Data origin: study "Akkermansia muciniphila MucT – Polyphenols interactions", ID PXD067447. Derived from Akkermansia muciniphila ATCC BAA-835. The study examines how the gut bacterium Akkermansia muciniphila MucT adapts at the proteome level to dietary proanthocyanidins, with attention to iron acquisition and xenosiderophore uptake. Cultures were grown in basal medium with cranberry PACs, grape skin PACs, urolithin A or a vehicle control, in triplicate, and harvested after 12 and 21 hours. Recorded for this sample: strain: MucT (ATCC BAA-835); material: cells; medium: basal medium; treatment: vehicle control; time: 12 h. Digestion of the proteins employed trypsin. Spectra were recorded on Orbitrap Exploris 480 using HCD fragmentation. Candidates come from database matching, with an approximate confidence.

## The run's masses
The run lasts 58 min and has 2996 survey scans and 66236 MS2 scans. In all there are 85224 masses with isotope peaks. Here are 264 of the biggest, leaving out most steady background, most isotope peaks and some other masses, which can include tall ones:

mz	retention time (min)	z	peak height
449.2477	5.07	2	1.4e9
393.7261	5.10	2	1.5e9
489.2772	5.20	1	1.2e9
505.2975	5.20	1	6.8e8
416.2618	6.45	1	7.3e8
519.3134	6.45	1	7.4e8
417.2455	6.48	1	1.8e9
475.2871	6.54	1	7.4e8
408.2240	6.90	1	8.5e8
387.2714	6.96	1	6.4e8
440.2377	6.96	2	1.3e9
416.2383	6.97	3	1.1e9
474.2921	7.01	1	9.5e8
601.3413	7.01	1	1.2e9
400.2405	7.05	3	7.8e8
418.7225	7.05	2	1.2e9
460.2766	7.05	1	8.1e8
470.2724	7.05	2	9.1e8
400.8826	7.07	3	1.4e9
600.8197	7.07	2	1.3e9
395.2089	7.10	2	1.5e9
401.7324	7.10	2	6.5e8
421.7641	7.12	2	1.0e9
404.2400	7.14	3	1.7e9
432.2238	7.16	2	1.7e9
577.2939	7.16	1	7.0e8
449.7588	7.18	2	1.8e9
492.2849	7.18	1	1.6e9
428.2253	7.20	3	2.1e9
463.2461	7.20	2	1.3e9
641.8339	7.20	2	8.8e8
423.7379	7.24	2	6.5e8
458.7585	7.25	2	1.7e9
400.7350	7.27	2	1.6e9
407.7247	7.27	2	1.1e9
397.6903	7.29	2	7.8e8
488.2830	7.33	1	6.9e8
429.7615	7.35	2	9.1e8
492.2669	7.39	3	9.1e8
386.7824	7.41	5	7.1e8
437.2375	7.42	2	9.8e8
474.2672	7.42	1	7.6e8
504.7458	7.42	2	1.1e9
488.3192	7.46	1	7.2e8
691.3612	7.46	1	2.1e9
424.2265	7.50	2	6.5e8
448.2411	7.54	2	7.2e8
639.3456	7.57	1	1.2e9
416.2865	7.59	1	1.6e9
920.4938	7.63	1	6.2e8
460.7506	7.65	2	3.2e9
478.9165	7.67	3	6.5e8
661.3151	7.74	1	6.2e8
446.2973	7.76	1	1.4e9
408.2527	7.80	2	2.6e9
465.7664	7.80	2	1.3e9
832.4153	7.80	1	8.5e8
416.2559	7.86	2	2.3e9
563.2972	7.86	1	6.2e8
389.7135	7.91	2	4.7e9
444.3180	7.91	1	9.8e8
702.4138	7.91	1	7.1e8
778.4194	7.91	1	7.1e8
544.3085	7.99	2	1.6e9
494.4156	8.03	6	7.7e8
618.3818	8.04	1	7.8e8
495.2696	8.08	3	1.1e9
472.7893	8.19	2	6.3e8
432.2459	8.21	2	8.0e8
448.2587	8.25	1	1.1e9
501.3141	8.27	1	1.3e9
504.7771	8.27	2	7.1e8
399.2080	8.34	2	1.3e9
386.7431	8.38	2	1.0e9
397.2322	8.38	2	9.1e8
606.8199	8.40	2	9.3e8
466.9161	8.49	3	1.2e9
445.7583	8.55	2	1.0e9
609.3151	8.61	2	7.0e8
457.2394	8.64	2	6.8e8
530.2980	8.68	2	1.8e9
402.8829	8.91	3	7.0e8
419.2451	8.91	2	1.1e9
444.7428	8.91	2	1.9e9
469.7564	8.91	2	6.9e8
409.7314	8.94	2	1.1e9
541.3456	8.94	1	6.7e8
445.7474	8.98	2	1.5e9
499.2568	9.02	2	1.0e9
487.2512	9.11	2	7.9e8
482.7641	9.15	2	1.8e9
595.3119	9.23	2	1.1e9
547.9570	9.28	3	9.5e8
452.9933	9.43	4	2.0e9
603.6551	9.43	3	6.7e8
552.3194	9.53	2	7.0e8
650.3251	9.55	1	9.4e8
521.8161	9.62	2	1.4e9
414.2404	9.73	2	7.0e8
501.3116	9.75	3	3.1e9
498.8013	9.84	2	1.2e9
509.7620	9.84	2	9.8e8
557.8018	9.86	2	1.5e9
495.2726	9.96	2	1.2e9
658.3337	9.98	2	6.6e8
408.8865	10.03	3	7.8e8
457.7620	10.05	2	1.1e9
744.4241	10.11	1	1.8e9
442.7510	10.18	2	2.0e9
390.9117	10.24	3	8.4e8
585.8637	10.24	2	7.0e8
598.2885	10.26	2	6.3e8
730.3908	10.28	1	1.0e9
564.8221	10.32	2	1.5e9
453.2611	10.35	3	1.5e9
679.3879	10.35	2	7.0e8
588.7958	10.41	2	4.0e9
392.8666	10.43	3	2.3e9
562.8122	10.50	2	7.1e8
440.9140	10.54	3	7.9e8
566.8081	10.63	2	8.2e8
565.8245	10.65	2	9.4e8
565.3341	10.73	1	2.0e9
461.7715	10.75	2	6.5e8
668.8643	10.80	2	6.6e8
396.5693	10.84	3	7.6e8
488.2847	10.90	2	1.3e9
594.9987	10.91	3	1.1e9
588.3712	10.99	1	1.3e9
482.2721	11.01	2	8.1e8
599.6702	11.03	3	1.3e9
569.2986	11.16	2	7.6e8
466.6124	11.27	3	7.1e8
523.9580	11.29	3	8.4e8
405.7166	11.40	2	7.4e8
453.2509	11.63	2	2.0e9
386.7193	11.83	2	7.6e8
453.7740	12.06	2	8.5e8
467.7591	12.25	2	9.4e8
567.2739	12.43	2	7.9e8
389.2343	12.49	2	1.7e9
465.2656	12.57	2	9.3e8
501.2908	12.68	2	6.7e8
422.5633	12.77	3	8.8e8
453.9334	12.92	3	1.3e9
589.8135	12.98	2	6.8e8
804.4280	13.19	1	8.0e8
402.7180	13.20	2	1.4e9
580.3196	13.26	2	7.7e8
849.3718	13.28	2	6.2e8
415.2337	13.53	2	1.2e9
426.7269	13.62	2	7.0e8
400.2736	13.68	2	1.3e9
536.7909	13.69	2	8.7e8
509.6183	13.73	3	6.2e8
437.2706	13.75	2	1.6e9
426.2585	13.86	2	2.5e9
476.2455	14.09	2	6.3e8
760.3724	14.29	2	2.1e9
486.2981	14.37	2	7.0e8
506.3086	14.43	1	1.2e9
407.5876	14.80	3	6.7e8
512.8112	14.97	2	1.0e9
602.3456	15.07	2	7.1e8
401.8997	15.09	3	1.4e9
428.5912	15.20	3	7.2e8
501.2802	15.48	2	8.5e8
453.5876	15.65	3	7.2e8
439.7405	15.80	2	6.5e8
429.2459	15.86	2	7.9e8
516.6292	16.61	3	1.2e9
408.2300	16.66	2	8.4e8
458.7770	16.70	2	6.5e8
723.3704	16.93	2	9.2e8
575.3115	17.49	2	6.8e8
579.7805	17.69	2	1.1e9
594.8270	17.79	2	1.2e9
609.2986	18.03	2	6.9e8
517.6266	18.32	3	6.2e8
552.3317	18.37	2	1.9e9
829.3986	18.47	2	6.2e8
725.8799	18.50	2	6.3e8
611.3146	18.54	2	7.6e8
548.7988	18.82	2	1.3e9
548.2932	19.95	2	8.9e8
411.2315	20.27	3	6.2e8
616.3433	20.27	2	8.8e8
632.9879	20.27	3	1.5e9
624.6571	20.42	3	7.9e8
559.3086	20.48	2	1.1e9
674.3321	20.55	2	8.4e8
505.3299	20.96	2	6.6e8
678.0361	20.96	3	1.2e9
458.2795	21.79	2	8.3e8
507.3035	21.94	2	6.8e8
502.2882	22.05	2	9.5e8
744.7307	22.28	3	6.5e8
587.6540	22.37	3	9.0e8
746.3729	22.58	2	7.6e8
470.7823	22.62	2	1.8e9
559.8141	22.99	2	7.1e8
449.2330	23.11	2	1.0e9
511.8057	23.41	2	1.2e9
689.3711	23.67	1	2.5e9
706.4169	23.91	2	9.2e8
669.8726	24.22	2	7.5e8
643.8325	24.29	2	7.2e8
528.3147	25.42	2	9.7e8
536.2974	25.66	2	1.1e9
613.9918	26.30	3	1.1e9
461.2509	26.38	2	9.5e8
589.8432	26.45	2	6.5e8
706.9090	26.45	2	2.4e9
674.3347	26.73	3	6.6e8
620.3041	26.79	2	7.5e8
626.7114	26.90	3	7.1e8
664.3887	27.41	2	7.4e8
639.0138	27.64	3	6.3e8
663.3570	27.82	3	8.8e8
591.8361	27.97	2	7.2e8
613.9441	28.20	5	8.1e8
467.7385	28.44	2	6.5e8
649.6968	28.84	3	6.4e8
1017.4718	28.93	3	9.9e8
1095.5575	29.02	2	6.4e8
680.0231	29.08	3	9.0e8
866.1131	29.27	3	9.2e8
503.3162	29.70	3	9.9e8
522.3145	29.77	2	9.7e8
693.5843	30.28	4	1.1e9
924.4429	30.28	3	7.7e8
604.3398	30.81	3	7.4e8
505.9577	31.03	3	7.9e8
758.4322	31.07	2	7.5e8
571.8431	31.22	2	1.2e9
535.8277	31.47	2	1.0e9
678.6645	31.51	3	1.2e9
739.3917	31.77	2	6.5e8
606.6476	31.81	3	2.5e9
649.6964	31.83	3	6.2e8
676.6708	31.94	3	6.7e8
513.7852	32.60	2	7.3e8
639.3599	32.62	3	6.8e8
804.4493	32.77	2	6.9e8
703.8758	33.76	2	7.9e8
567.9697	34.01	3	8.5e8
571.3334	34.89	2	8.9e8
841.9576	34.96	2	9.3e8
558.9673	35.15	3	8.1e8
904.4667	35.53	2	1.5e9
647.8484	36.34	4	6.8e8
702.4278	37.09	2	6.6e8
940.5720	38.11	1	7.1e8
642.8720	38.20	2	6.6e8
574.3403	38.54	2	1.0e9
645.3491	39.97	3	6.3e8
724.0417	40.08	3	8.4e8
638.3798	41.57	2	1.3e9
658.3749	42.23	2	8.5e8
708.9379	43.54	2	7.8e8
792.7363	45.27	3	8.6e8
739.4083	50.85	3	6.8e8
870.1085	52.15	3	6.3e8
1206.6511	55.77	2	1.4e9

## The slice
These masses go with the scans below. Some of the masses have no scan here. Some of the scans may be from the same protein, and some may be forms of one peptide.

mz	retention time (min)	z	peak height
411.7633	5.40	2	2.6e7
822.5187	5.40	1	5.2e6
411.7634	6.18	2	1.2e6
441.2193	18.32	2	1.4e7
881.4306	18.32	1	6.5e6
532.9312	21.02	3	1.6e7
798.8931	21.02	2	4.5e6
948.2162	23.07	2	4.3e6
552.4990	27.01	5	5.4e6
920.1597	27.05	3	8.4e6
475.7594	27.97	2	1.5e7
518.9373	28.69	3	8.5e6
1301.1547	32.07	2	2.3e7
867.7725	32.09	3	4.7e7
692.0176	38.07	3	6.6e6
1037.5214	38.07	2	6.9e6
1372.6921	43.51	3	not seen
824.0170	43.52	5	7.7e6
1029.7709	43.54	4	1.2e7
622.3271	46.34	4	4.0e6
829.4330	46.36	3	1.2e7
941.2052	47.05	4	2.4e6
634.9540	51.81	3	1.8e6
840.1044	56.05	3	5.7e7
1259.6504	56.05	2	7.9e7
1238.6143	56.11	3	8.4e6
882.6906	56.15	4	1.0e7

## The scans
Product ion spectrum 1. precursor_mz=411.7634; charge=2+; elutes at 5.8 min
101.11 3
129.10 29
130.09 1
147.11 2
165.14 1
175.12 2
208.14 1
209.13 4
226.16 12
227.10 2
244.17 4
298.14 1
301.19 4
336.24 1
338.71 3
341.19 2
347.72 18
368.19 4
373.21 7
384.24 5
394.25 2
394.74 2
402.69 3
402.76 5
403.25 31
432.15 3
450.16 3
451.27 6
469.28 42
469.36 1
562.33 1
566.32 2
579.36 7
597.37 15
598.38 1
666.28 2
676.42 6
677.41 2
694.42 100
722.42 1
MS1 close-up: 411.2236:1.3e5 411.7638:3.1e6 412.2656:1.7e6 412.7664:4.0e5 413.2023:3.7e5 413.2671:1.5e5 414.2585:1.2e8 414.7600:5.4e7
Shortlist: {"KPKPAGPK": "99%"}
Source protein: DEAD/DEAH box helicase domain protein (Amuc_2025, B2UP64)
Labelled peaks:
694.42  y7
469.28  y5
403.25  p-NH3++
129.10  y1-H2O
347.72  y7++
597.37  y6
226.16  b2
579.36  b6
451.27  internal PKPAG
676.42  b7
402.76  p-H2O++
244.17  y2
209.13  b2-NH3
301.19  y3
101.11  a1
338.71  b7++
394.25  internal PKPA
147.11  y1
208.14  b2-H2O
562.33  b6-NH3
336.24  b3-H2O
130.09  y1-NH3

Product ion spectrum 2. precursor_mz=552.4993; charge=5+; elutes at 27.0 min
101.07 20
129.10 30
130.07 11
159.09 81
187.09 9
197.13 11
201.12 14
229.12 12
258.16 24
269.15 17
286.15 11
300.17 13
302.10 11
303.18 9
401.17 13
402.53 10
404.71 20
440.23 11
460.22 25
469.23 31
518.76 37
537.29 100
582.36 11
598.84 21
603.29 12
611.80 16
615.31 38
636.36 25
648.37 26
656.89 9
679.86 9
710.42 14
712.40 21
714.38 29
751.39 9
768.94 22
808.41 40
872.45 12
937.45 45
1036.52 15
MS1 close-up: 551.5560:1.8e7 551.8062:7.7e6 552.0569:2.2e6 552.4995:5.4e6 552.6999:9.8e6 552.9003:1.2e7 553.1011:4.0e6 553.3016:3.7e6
Shortlist: {"KQEASAVGTKPVVQLWVEGDVPHQR": "99%"}
Source protein: Biopolymer transport protein ExbD/TolR (Amuc_0546, B2UP14)
Labelled peaks:
537.29  y4
159.09  immonium W
937.45  y8
808.41  y7
615.31  b6
518.76  y9++
469.23  y8++
714.38  b7
648.37  b13++
636.36  y5
460.22  y8-H2O++
768.94  b15++
712.40  b14++
598.84  b12++
101.07  immonium Q
404.71  y7++
269.15  y4++
611.80  y10++
1036.52  y9
201.12  internal VE-CO
300.17  internal LW
401.17  internal VEGD
872.45  b9
229.12  internal VE
603.29  y10-NH3++
197.13  internal PV
286.15  y2-NH3
440.23  y3
302.10  internal EGD
303.18  y2

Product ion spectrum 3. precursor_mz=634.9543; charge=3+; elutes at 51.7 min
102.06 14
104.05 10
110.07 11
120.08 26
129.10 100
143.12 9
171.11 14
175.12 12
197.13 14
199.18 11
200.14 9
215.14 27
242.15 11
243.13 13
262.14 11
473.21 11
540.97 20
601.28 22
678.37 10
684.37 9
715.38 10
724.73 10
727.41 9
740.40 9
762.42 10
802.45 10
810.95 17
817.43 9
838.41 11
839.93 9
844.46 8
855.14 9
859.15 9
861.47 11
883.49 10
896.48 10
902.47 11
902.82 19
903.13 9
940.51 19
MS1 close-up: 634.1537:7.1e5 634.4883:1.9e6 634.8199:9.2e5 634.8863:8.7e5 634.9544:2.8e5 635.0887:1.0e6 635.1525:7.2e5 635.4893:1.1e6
Shortlist: unknown

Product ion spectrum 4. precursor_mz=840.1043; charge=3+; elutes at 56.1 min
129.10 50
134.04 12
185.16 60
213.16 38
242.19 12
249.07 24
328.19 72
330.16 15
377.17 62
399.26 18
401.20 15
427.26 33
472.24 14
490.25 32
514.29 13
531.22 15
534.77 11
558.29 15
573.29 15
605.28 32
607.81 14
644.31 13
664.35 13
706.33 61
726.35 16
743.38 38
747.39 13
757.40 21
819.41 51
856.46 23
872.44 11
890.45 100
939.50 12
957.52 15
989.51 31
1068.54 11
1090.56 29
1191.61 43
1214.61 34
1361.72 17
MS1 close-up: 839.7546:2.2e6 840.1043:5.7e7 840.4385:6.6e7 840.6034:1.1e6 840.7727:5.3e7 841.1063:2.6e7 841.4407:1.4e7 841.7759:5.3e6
Shortlist: {"VIDVMNALTEAGITTVALTDLKDD": "99%"}
Source protein: Biopolymer transport protein ExbD/TolR (Amuc_0546, B2UP14)
Labelled peaks:
890.45  y8
328.19  b3
377.17  y3
706.33  y6
185.16  a2
819.41  y7
1191.61  y11
743.38  b7
213.16  b2
1214.61  b12
427.26  b4
490.25  y4
605.28  y5
989.51  y9
1090.56  y10
249.07  y2
856.46  b8
399.26  a4
1361.72  y13
726.35  b7-NH3
558.29  b5
401.20  y7-H2O++
957.52  b9
330.16  internal LTD
472.24  y4-H2O
242.19  internal LK
939.50  b9-H2O
134.04  y1
872.44  y8-H2O
1068.54  b10-H2O

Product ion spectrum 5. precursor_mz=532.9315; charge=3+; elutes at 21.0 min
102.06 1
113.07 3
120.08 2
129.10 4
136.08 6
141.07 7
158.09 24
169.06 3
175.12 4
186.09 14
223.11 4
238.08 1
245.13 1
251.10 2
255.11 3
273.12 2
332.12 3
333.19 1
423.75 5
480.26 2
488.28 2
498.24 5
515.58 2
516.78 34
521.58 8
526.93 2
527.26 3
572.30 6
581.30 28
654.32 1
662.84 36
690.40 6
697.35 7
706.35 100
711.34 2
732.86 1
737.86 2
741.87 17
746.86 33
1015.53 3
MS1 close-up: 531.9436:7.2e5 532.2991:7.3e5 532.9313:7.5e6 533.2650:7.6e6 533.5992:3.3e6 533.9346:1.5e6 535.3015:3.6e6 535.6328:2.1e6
Shortlist: {"NASYEGERPLFASR": "99%"}
Source protein: DUF3737 domain-containing protein (Amuc_1797, B2UN04)
Labelled peaks:
706.35  y12++
662.84  y11++
516.78  y9++
581.30  y10++
158.09  a2
741.87  y13++
186.09  b2
697.35  y12-H2O++
690.40  y6
136.08  immonium Y
572.30  y10-H2O++
423.75  y7++
175.12  y1
223.11  internal SY-CO
169.06  b2-NH3
255.11  b3-H2O
527.26  p-NH3+++
1015.53  y9-NH3
120.08  immonium F
480.26  y4
526.93  p-H2O+++
273.12  b3
488.28  y8++
251.10  internal SY
245.13  a3
654.32  y11-NH3++
333.19  y3
732.86  y13-H2O++
102.06  immonium E

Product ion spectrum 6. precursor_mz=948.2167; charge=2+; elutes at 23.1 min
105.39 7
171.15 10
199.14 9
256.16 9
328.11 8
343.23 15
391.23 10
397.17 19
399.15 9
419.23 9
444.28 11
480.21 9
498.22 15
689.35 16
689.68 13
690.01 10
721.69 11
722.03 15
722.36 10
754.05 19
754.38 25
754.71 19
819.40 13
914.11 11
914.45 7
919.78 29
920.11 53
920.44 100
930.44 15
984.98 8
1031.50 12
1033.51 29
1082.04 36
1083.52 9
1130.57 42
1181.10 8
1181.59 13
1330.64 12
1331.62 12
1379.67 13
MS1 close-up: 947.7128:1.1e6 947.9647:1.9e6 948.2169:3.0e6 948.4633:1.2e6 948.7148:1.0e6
Shortlist: not identified

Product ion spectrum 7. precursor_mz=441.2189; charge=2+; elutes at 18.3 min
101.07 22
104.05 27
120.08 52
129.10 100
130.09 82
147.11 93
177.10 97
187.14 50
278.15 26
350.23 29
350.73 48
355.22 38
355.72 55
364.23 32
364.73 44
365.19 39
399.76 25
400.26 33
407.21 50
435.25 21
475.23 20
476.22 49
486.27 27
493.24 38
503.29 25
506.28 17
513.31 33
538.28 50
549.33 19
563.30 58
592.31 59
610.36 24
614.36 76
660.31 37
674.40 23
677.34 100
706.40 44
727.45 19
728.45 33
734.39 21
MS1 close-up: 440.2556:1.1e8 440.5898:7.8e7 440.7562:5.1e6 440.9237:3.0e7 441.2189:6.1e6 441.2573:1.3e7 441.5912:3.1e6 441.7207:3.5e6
Shortlist: {"GFNGVTMR": "99%"}
Source protein: Transcriptional regulator, TetR family (Amuc_0377, B2UNA4)
Labelled peaks:
677.34  y6
177.10  a2
563.30  y5
120.08  immonium F
407.21  y3
660.31  y6-NH3
104.05  immonium M
475.23  b5
506.28  y4
Apparently also in the isolation window: TLRDKLVQSMK, charge 3, m/z 440.26; its peaks: y1 147.11, y2 278.15, y3 365.19, b4 486.27, y4 493.24, y5 592.31, b5 614.36, b6 727.45

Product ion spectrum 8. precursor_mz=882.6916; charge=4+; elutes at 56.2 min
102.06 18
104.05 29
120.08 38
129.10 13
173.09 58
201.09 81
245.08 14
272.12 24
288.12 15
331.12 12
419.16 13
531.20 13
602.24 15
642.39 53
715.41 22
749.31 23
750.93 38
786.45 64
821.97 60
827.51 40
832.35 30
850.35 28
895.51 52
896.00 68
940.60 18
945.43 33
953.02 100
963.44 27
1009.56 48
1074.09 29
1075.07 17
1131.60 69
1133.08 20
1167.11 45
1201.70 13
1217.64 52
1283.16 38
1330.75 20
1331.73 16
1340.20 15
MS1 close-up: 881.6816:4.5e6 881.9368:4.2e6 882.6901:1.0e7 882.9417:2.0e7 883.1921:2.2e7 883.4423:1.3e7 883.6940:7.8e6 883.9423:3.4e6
Shortlist: {"AEASGDAFTIMTADELDFAAAVENFIGKPIERK": "99%"}
Source protein: DEAD/DEAH box helicase domain protein (Amuc_2025, B2UP64)
Labelled peaks:
953.02  y17++
201.09  b2
1131.60  y20++
896.00  y16++ 13C
786.45  y14++
821.97  y15++
173.09  a2
642.39  y5
895.51  y16++
1217.64  y22++
1009.56  y18++
1167.11  y21++
827.51  y7
120.08  immonium F
750.93  y13++
1283.16  y23++
945.43  b10-H2O
832.35  b9-H2O
104.05  immonium M
1074.09  y19++
850.35  b9
963.44  b10
272.12  b3
749.31  b8
715.41  y12++
1330.75  y11
940.60  y8
102.06  immonium E
602.24  b7
288.12  internal EAS
245.08  internal DE
1201.70  y10
531.20  b6
129.10  y1-H2O
331.12  internal ASGD

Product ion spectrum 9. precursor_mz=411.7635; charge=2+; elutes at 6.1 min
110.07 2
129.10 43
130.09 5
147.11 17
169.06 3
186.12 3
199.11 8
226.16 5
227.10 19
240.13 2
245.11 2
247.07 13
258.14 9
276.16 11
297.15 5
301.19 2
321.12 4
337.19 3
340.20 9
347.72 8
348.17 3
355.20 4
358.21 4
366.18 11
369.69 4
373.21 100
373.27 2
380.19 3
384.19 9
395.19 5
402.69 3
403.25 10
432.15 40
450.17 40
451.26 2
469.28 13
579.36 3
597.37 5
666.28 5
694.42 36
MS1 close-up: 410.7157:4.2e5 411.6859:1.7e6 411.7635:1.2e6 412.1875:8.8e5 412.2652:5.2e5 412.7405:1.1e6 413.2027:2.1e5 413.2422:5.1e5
The same precursor as scan 1 and at about the same time. The peaks in common include scan 1's b2, b6, y1, y3, y5, y6, y7 and y7++.
Shortlist: {"KPKPAGPK": "99%"}
Source protein: DEAD/DEAH box helicase domain protein (Amuc_2025, B2UP64)
Labelled peaks:
129.10  y1-H2O
694.42  y7
147.11  y1
469.28  y5
403.25  p-NH3++
347.72  y7++
597.37  y6
130.09  y1-NH3
226.16  b2
355.20  y4-NH3
579.36  b6
301.19  y3
451.26  internal PKPAG

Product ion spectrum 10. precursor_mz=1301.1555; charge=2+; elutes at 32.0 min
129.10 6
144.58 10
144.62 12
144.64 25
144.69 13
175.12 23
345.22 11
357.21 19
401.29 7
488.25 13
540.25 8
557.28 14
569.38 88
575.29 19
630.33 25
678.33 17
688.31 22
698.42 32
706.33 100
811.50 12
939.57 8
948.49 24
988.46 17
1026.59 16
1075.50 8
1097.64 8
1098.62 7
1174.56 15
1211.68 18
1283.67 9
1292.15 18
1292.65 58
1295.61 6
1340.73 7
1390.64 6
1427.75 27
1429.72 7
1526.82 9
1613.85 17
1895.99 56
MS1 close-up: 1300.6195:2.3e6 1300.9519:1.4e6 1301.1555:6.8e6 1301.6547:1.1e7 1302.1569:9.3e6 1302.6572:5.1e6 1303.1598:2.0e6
Shortlist: {"KLDMSMPGQSVSENASQIEPALIR": "99%"}
Source protein: Biopolymer transport protein ExbD/TolR (Amuc_0546, B2UP14)
Labelled peaks:
706.33  b6
569.38  y5
1292.65  p-NH3++
1895.99  y18
698.42  y6
1427.75  y13
948.49  y18++
175.12  y1
688.31  b6-H2O
575.29  b5
357.21  b3
1292.15  p-H2O++
1211.68  y11
1613.85  y15
988.46  b9
678.33  a6
1026.59  y9
1174.56  b11
557.28  b5-H2O
488.25  b4
811.50  y7
1526.82  y14
1097.64  y10
939.57  y8
1075.50  b10
401.29  y3
1390.64  b13

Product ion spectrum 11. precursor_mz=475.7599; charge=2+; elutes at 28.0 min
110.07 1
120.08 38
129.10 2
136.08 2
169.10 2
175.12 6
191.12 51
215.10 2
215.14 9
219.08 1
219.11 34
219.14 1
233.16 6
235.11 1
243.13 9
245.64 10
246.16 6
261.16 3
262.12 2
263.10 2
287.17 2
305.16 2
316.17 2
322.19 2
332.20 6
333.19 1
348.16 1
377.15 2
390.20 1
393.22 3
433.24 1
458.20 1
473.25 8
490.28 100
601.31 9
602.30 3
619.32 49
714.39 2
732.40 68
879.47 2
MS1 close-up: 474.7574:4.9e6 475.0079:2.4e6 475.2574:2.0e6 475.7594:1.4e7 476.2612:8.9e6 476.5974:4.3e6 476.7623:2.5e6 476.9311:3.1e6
Shortlist: {"AFIEPAFR": "99%"}
Source protein: Transcriptional regulator, TetR family (Amuc_0377, B2UNA4)
Labelled peaks:
490.28  y4
732.40  y6
191.12  a2
619.32  y5
120.08  immonium F
219.11  b2
245.64  y4++
601.31  y5-H2O
215.14  internal IE-CO
243.13  internal IE
473.25  y4-NH3
332.20  b3
233.16  internal FI-CO
175.12  y1
261.16  internal FI
393.22  y3
305.16  y2-NH3
322.19  y2
169.10  internal PA
316.17  internal PAF
879.47  y7
714.39  y6-H2O
390.20  internal FIE

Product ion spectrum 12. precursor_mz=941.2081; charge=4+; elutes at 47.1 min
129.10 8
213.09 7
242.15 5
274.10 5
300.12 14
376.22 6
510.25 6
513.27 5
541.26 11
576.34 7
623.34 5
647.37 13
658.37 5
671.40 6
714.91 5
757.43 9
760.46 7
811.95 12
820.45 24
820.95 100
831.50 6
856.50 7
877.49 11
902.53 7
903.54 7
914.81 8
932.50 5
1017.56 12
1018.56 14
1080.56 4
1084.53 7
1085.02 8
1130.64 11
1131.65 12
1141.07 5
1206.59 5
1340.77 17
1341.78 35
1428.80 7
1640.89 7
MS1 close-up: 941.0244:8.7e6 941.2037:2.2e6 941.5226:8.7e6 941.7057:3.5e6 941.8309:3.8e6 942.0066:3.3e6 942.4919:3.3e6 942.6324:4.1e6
Shortlist: {"DGTIYWGKDNSLMIDNDMNNHNLATLVQQLEAK": "60%"}
Source protein: Biopolymer transport protein ExbD/TolR (Amuc_0546, B2UP14), if the peptide is right
Labelled peaks:
129.10  y1-H2O
1084.53  y19++
1206.59  y21++
274.10  b3
1141.07  y20++
Apparently also in the isolation window: AGLPDSPILDAAIATVQTK, charge 2, m/z 941.02; its peaks: b3 242.15, y3 376.22, b6 541.26, y5 576.34, y6 647.37, y7 760.46, y8 831.50, y9 902.53, y10 1017.56, y11 1130.64, y13 1340.77

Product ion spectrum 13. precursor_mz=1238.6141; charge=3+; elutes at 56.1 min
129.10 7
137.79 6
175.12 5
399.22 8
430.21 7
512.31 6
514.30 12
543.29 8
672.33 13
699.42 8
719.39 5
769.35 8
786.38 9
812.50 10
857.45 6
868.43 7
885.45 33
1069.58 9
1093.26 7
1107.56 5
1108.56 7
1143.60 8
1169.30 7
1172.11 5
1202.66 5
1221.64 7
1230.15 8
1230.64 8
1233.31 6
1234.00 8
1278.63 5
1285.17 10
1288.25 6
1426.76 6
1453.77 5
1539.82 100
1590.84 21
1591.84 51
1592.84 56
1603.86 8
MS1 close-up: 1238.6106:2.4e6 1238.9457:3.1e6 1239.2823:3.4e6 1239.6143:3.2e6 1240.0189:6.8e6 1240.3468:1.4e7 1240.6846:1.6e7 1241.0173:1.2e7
Shortlist: {"TGRAEASGDAFTIMTADELDFAAAVENFIGKPIER": "60%"}
Source protein: DEAD/DEAH box helicase domain protein (Amuc_2025, B2UP64), if the peptide is right
Labelled peaks:
514.30  y4
812.50  y7
699.42  y6
1426.76  y13-NH3
1202.66  y10
175.12  y1

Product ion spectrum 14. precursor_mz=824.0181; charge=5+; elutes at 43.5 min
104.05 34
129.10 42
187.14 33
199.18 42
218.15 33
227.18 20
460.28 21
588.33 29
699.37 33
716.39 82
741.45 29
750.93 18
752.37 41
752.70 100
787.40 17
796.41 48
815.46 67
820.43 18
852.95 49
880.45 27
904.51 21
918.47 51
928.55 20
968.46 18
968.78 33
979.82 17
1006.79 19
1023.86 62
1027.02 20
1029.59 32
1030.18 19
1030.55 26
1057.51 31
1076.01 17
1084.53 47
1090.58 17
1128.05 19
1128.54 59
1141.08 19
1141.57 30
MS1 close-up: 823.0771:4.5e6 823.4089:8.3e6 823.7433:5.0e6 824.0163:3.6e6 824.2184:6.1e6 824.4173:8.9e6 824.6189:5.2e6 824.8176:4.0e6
Shortlist: {"IIKDGTIYWGKDNSLMIDNDMNNHNLATLVQQLEAK": "90%"}
Source protein: Biopolymer transport protein ExbD/TolR (Amuc_0546, B2UP14)
Labelled peaks:
716.39  y6
815.46  y7
918.47  b16++
852.95  b15++
796.41  b14++
1084.53  y19++
199.18  a2
129.10  y1-H2O
104.05  immonium M
699.37  y6-NH3
218.15  y2
1029.59  y9
741.45  b7
588.33  y5
904.51  b8
460.28  y4
928.55  y8
227.18  b2
1027.02  y18++
1076.01  y19-NH3++
787.40  b14-H2O++

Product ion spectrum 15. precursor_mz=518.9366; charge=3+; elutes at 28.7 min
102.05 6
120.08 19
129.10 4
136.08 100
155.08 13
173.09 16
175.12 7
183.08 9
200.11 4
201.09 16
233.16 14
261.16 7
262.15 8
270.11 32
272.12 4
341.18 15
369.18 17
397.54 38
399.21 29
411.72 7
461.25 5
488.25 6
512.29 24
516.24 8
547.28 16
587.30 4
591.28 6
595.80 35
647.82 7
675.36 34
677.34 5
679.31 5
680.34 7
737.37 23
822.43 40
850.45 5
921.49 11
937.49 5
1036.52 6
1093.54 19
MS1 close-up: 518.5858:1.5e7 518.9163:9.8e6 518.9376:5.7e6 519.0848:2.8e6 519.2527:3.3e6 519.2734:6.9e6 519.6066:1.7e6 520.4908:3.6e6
Shortlist: {"LFLDESLGGPDHVR": "99%"}
Source protein: Transcriptional regulator, TetR family (Amuc_0377, B2UNA4)
Labelled peaks:
737.37  y7
120.08  immonium F
233.16  a2
175.12  y1
261.16  b2
647.82  y12++
102.05  immonium E
591.28  y11++
937.49  y9
850.45  y8

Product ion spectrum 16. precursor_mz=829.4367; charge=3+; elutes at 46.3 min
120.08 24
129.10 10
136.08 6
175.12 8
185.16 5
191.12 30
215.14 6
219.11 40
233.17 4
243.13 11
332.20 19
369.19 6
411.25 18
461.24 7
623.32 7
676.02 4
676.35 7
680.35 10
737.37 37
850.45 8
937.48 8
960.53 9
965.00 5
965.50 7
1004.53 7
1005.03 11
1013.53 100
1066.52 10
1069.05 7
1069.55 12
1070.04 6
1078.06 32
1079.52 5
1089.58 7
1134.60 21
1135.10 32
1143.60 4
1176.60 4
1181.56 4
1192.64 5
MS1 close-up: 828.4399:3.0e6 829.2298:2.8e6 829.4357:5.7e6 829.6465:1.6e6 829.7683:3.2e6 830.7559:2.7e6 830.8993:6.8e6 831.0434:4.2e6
Relative to scan 15, the neutral mass is about 931.50 Da heavier. The peaks in common include that scan's y1, y7, y8 and y9. Shifted by that mass: scan 15's b2 to 1192.64 (b10 here).
Shortlist: {"AFIEPAFRLFLDESLGGPDHVR": "99%"}
Source protein: Transcriptional regulator, TetR family (Amuc_0377, B2UNA4)
Labelled peaks:
1013.53  y18++
219.11  b2
737.37  y7
1135.10  y20++ 13C
1078.06  y19++
191.12  a2
120.08  immonium F
1134.60  y20++
332.20  b3
411.25  y3
1069.55  y19-NH3++
243.13  internal IE
1005.03  y18-NH3++
1066.52  y10
680.35  y6
937.48  y9
850.45  y8
175.12  y1
1004.53  y18-H2O++
461.24  b4
623.32  y5
1069.05  y19-H2O++
965.50  y17++ 13C
369.19  y7++
215.14  internal IE-CO
1192.64  b10
965.00  y17++
1181.56  y11

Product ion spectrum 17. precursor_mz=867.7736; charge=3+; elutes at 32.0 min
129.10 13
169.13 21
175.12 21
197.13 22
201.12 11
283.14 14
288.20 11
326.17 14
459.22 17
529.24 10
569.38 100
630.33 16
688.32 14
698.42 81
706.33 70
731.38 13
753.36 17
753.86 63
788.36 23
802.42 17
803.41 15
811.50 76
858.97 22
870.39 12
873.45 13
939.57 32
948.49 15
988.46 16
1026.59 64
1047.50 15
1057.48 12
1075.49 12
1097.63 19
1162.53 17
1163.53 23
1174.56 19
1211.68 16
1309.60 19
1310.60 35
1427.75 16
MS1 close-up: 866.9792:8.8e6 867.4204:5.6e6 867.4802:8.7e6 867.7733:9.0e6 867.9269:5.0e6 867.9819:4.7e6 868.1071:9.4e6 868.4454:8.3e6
The same neutral mass as scan 10, at another charge and at about the same time. Shared peaks include that scan's y6, y7, y8, y9, y10, y11, y13 and y18++.
Shortlist: {"KLDMSMPGQSVSENASQIEPALIR": "99%"}
Source protein: Biopolymer transport protein ExbD/TolR (Amuc_0546, B2UP14)
Labelled peaks:
569.38  y5
698.42  y6
811.50  y7
706.33  b6
1026.59  y9
939.57  y8
788.36  b15++
175.12  y1
1174.56  b11
1097.63  y10
1211.68  y11
1427.75  y13
988.46  b9
1047.50  a10
948.49  y18++
283.14  internal PGQ
688.32  b6-H2O
1057.48  b10-H2O
1075.49  b10
288.20  y2
529.24  b10-H2O++

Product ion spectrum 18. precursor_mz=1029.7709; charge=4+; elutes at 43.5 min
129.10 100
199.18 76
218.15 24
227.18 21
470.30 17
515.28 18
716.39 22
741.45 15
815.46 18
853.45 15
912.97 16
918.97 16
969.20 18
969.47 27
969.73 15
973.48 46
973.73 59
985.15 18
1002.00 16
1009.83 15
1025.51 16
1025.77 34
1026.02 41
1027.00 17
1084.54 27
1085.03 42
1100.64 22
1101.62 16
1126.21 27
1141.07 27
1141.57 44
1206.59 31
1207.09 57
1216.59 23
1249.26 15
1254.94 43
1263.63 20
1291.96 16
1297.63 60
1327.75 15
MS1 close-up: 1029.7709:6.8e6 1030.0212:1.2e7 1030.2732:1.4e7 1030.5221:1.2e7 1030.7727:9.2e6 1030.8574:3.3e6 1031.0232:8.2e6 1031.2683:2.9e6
The same neutral mass as scan 14, at another charge and at about the same time. Recurring here: that scan's b2, b7, y2, y6, y7, y18++ and y19++.
Shortlist: {"IIKDGTIYWGKDNSLMIDNDMNNHNLATLVQQLEAK": "90%"}
Source protein: Biopolymer transport protein ExbD/TolR (Amuc_0546, B2UP14)
Labelled peaks:
129.10  y1-H2O
199.18  a2
1297.63  y23-H2O++
1207.09  y21++ 13C
1141.57  y20++ 13C
1026.02  p-NH3++++ 13C2
1025.77  p-NH3++++ 13C
1206.59  y21++
1141.07  y20++
1084.54  y19++
218.15  y2
716.39  y6
1100.64  y10
227.18  b2
815.46  y7
1027.00  y18++
470.30  b4
1025.51  p-NH3++++
741.45  b7
1327.75  y12

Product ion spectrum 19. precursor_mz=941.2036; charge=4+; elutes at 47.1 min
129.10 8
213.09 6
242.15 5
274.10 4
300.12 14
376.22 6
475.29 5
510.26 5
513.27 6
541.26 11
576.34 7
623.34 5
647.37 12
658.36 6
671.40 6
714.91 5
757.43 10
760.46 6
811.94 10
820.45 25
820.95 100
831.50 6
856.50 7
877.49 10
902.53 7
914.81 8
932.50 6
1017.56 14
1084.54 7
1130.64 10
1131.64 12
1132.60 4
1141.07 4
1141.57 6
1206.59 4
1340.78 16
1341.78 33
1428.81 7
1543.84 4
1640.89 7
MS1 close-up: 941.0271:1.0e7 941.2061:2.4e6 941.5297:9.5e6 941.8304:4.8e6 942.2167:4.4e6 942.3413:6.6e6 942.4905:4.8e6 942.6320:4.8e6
Relative to scan 18, this peptide measures about 354.27 Da lighter. The peaks in common include that scan's y19++, y20++ and y21++.
Shortlist: {"DGTIYWGKDNSLMIDNDMNNHNLATLVQQLEAK": "60%"}
Source protein: Biopolymer transport protein ExbD/TolR (Amuc_0546, B2UP14), if the peptide is right
Labelled peaks:
129.10  y1-H2O
1084.54  y19++
1141.57  y20++ 13C
274.10  b3
1206.59  y21++
1141.07  y20++
Apparently also in the isolation window: AGLPDSPILDAAIATVQTK, charge 2, m/z 941.02; its peaks: b3 242.15, y3 376.22, y4 475.29, b6 541.26, y5 576.34, y6 647.37, y7 760.46, y8 831.50, y9 902.53, y10 1017.56, y11 1130.64, y13 1340.78

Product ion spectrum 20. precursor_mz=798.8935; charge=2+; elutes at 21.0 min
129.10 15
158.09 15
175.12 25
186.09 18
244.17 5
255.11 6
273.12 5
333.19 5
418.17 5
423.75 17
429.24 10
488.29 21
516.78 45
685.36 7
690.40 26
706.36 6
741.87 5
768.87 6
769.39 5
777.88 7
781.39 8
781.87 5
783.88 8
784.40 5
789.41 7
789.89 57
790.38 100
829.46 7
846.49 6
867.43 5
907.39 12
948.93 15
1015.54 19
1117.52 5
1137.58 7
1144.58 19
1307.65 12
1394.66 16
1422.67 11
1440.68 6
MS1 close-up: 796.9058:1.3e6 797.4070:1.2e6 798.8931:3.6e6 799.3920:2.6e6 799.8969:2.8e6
Same neutral mass as scan 5, at another charge and at about the same time. Recurring here: scan 5's b3, y1, y3, y6, y7++, y9++, y12++ and y13++.
Shortlist: {"NASYEGERPLFASR": "99%"}
Source protein: DUF3737 domain-containing protein (Amuc_1797, B2UN04)
Labelled peaks:
790.38  p-NH3++
789.89  p-H2O++
516.78  y9++
690.40  y6
175.12  y1
1144.58  y10-NH3
1015.54  y9-NH3
186.09  b2
423.75  y7++
1394.66  y12-NH3
158.09  a2
907.39  b8
1307.65  y11-NH3
1422.67  b13
829.46  y7-NH3
706.36  y12++
255.11  b3-H2O
846.49  y7
1117.52  b10
333.19  y3
273.12  b3
418.17  b4-H2O
741.87  y13++

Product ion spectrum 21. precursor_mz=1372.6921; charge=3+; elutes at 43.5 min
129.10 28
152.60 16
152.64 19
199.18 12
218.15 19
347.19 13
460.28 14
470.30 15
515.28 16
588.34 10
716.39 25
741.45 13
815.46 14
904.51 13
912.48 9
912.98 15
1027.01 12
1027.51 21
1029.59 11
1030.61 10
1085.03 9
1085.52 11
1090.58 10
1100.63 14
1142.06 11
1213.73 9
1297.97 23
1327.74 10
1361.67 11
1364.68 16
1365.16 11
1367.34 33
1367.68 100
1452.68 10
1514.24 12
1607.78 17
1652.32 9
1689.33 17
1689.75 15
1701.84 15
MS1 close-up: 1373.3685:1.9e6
Same neutral mass as scan 18, at another charge and at about the same time. The peaks in common include scan 18's b4, b7, y2, y6, y7, y10, y12 and y18++.
Shortlist: {"IIKDGTIYWGKDNSLMIDNDMNNHNLATLVQQLEAK": "90%"}
Source protein: Biopolymer transport protein ExbD/TolR (Amuc_0546, B2UP14)
Labelled peaks:
129.10  y1-H2O
716.39  y6
1027.51  y18++ 13C
218.15  y2
470.30  b4
912.98  y16++ 13C
460.28  y4
815.46  y7
1100.63  y10
741.45  b7
347.19  y3
904.51  b8
199.18  a2
1027.01  y18++
1029.59  y9
1090.58  b9
1327.74  y12
588.34  y5
912.48  y16++
1213.73  y11

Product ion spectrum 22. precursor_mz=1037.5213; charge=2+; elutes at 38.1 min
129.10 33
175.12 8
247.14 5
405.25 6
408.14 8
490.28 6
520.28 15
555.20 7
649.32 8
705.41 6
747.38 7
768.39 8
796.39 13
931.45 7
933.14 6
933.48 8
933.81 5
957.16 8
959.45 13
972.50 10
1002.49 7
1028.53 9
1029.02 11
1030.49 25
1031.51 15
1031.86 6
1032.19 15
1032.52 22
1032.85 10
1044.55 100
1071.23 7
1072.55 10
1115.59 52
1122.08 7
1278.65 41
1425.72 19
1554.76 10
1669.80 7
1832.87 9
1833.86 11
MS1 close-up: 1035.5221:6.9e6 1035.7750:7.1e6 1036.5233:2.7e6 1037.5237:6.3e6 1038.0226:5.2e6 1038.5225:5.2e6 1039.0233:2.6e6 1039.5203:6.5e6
Shortlist: {"KIYDEFYAPSIQEMIAR": "99%"}
Source protein: Transcriptional regulator, TetR family (Amuc_0377, B2UNA4)
Labelled peaks:
1044.55  y9
1115.59  y10
1278.65  y11
1030.49  b8
1425.72  y12
520.28  b4
959.45  b7
796.39  b6
1833.86  y15 13C
1554.76  y13
1832.87  y15
649.32  b5
768.39  a6
408.14  internal YDE
175.12  y1
931.45  a7
1002.49  a8
1669.80  y14
747.38  y6
490.28  y4
405.25  b3

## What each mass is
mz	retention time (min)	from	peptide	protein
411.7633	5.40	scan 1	KPKPAGPK	DEAD/DEAH box helicase domain protein (B2UP64)
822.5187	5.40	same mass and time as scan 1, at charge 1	KPKPAGPK	DEAD/DEAH box helicase domain protein (B2UP64)
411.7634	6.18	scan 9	KPKPAGPK	DEAD/DEAH box helicase domain protein (B2UP64)
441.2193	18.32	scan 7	GFNGVTMR	Transcriptional regulator, TetR family (B2UNA4)
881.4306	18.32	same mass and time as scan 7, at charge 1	GFNGVTMR	Transcriptional regulator, TetR family (B2UNA4)
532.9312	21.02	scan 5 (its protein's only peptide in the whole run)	NASYEGERPLFASR	DUF3737 domain-containing protein (B2UN04) (rests on one peptide)
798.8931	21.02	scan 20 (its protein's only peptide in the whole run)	NASYEGERPLFASR	DUF3737 domain-containing protein (B2UN04) (rests on one peptide)
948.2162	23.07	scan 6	not assigned	-
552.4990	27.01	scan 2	KQEASAVGTKPVVQLWVEGDVPHQR	Biopolymer transport protein ExbD/TolR (B2UP14)
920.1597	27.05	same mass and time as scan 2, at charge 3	KQEASAVGTKPVVQLWVEGDVPHQR	Biopolymer transport protein ExbD/TolR (B2UP14)
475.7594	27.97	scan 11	AFIEPAFR	Transcriptional regulator, TetR family (B2UNA4)
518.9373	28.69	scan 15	LFLDESLGGPDHVR	Transcriptional regulator, TetR family (B2UNA4)
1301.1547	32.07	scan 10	KLDMSMPGQSVSENASQIEPALIR	Biopolymer transport protein ExbD/TolR (B2UP14)
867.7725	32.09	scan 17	KLDMSMPGQSVSENASQIEPALIR	Biopolymer transport protein ExbD/TolR (B2UP14)
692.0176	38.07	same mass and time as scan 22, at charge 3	KIYDEFYAPSIQEMIAR	Transcriptional regulator, TetR family (B2UNA4)
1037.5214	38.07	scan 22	KIYDEFYAPSIQEMIAR	Transcriptional regulator, TetR family (B2UNA4)
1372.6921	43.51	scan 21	IIKDGTIYWGKDNSLMIDNDMNNHNLATLVQQLEAK	Biopolymer transport protein ExbD/TolR (B2UP14)
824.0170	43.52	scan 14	IIKDGTIYWGKDNSLMIDNDMNNHNLATLVQQLEAK	Biopolymer transport protein ExbD/TolR (B2UP14)
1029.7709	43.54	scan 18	IIKDGTIYWGKDNSLMIDNDMNNHNLATLVQQLEAK	Biopolymer transport protein ExbD/TolR (B2UP14)
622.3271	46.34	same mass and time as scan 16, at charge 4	AFIEPAFRLFLDESLGGPDHVR	Transcriptional regulator, TetR family (B2UNA4)
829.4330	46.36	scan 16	AFIEPAFRLFLDESLGGPDHVR	Transcriptional regulator, TetR family (B2UNA4)
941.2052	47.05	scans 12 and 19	DGTIYWGKDNSLMIDNDMNNHNLATLVQQLEAK (uncertain)	Biopolymer transport protein ExbD/TolR (B2UP14), if the peptide is right
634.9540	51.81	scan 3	not assigned	-
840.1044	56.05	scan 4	VIDVMNALTEAGITTVALTDLKDD	Biopolymer transport protein ExbD/TolR (B2UP14)
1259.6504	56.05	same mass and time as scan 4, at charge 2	VIDVMNALTEAGITTVALTDLKDD	Biopolymer transport protein ExbD/TolR (B2UP14)
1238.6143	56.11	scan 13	TGRAEASGDAFTIMTADELDFAAAVENFIGKPIER (uncertain)	DEAD/DEAH box helicase domain protein (B2UP64), if the peptide is right
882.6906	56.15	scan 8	AEASGDAFTIMTADELDFAAAVENFIGKPIERK	DEAD/DEAH box helicase domain protein (B2UP64)

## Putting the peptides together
- Scans 1, 8 and 9: 2 peptides of DEAD/DEAH box helicase domain protein (Amuc_2025, B2UP64). These scans cover residues 334-366 and 389-396 of its 400 residues. Scan 13 may belong here too.
- Scans 2, 4, 10, 14, 17, 18 and 21: 4 peptides of Biopolymer transport protein ExbD/TolR (Amuc_0546, B2UP14). These scans cover residues 44-152 of its 152 residues. Scans 12 and 19 may belong here too.
- Scans 7, 11, 15, 16 and 22: 5 peptides of Transcriptional regulator, TetR family (Amuc_0377, B2UNA4). These scans cover residues 31-38, 96-117 and 132-148 of its 224 residues.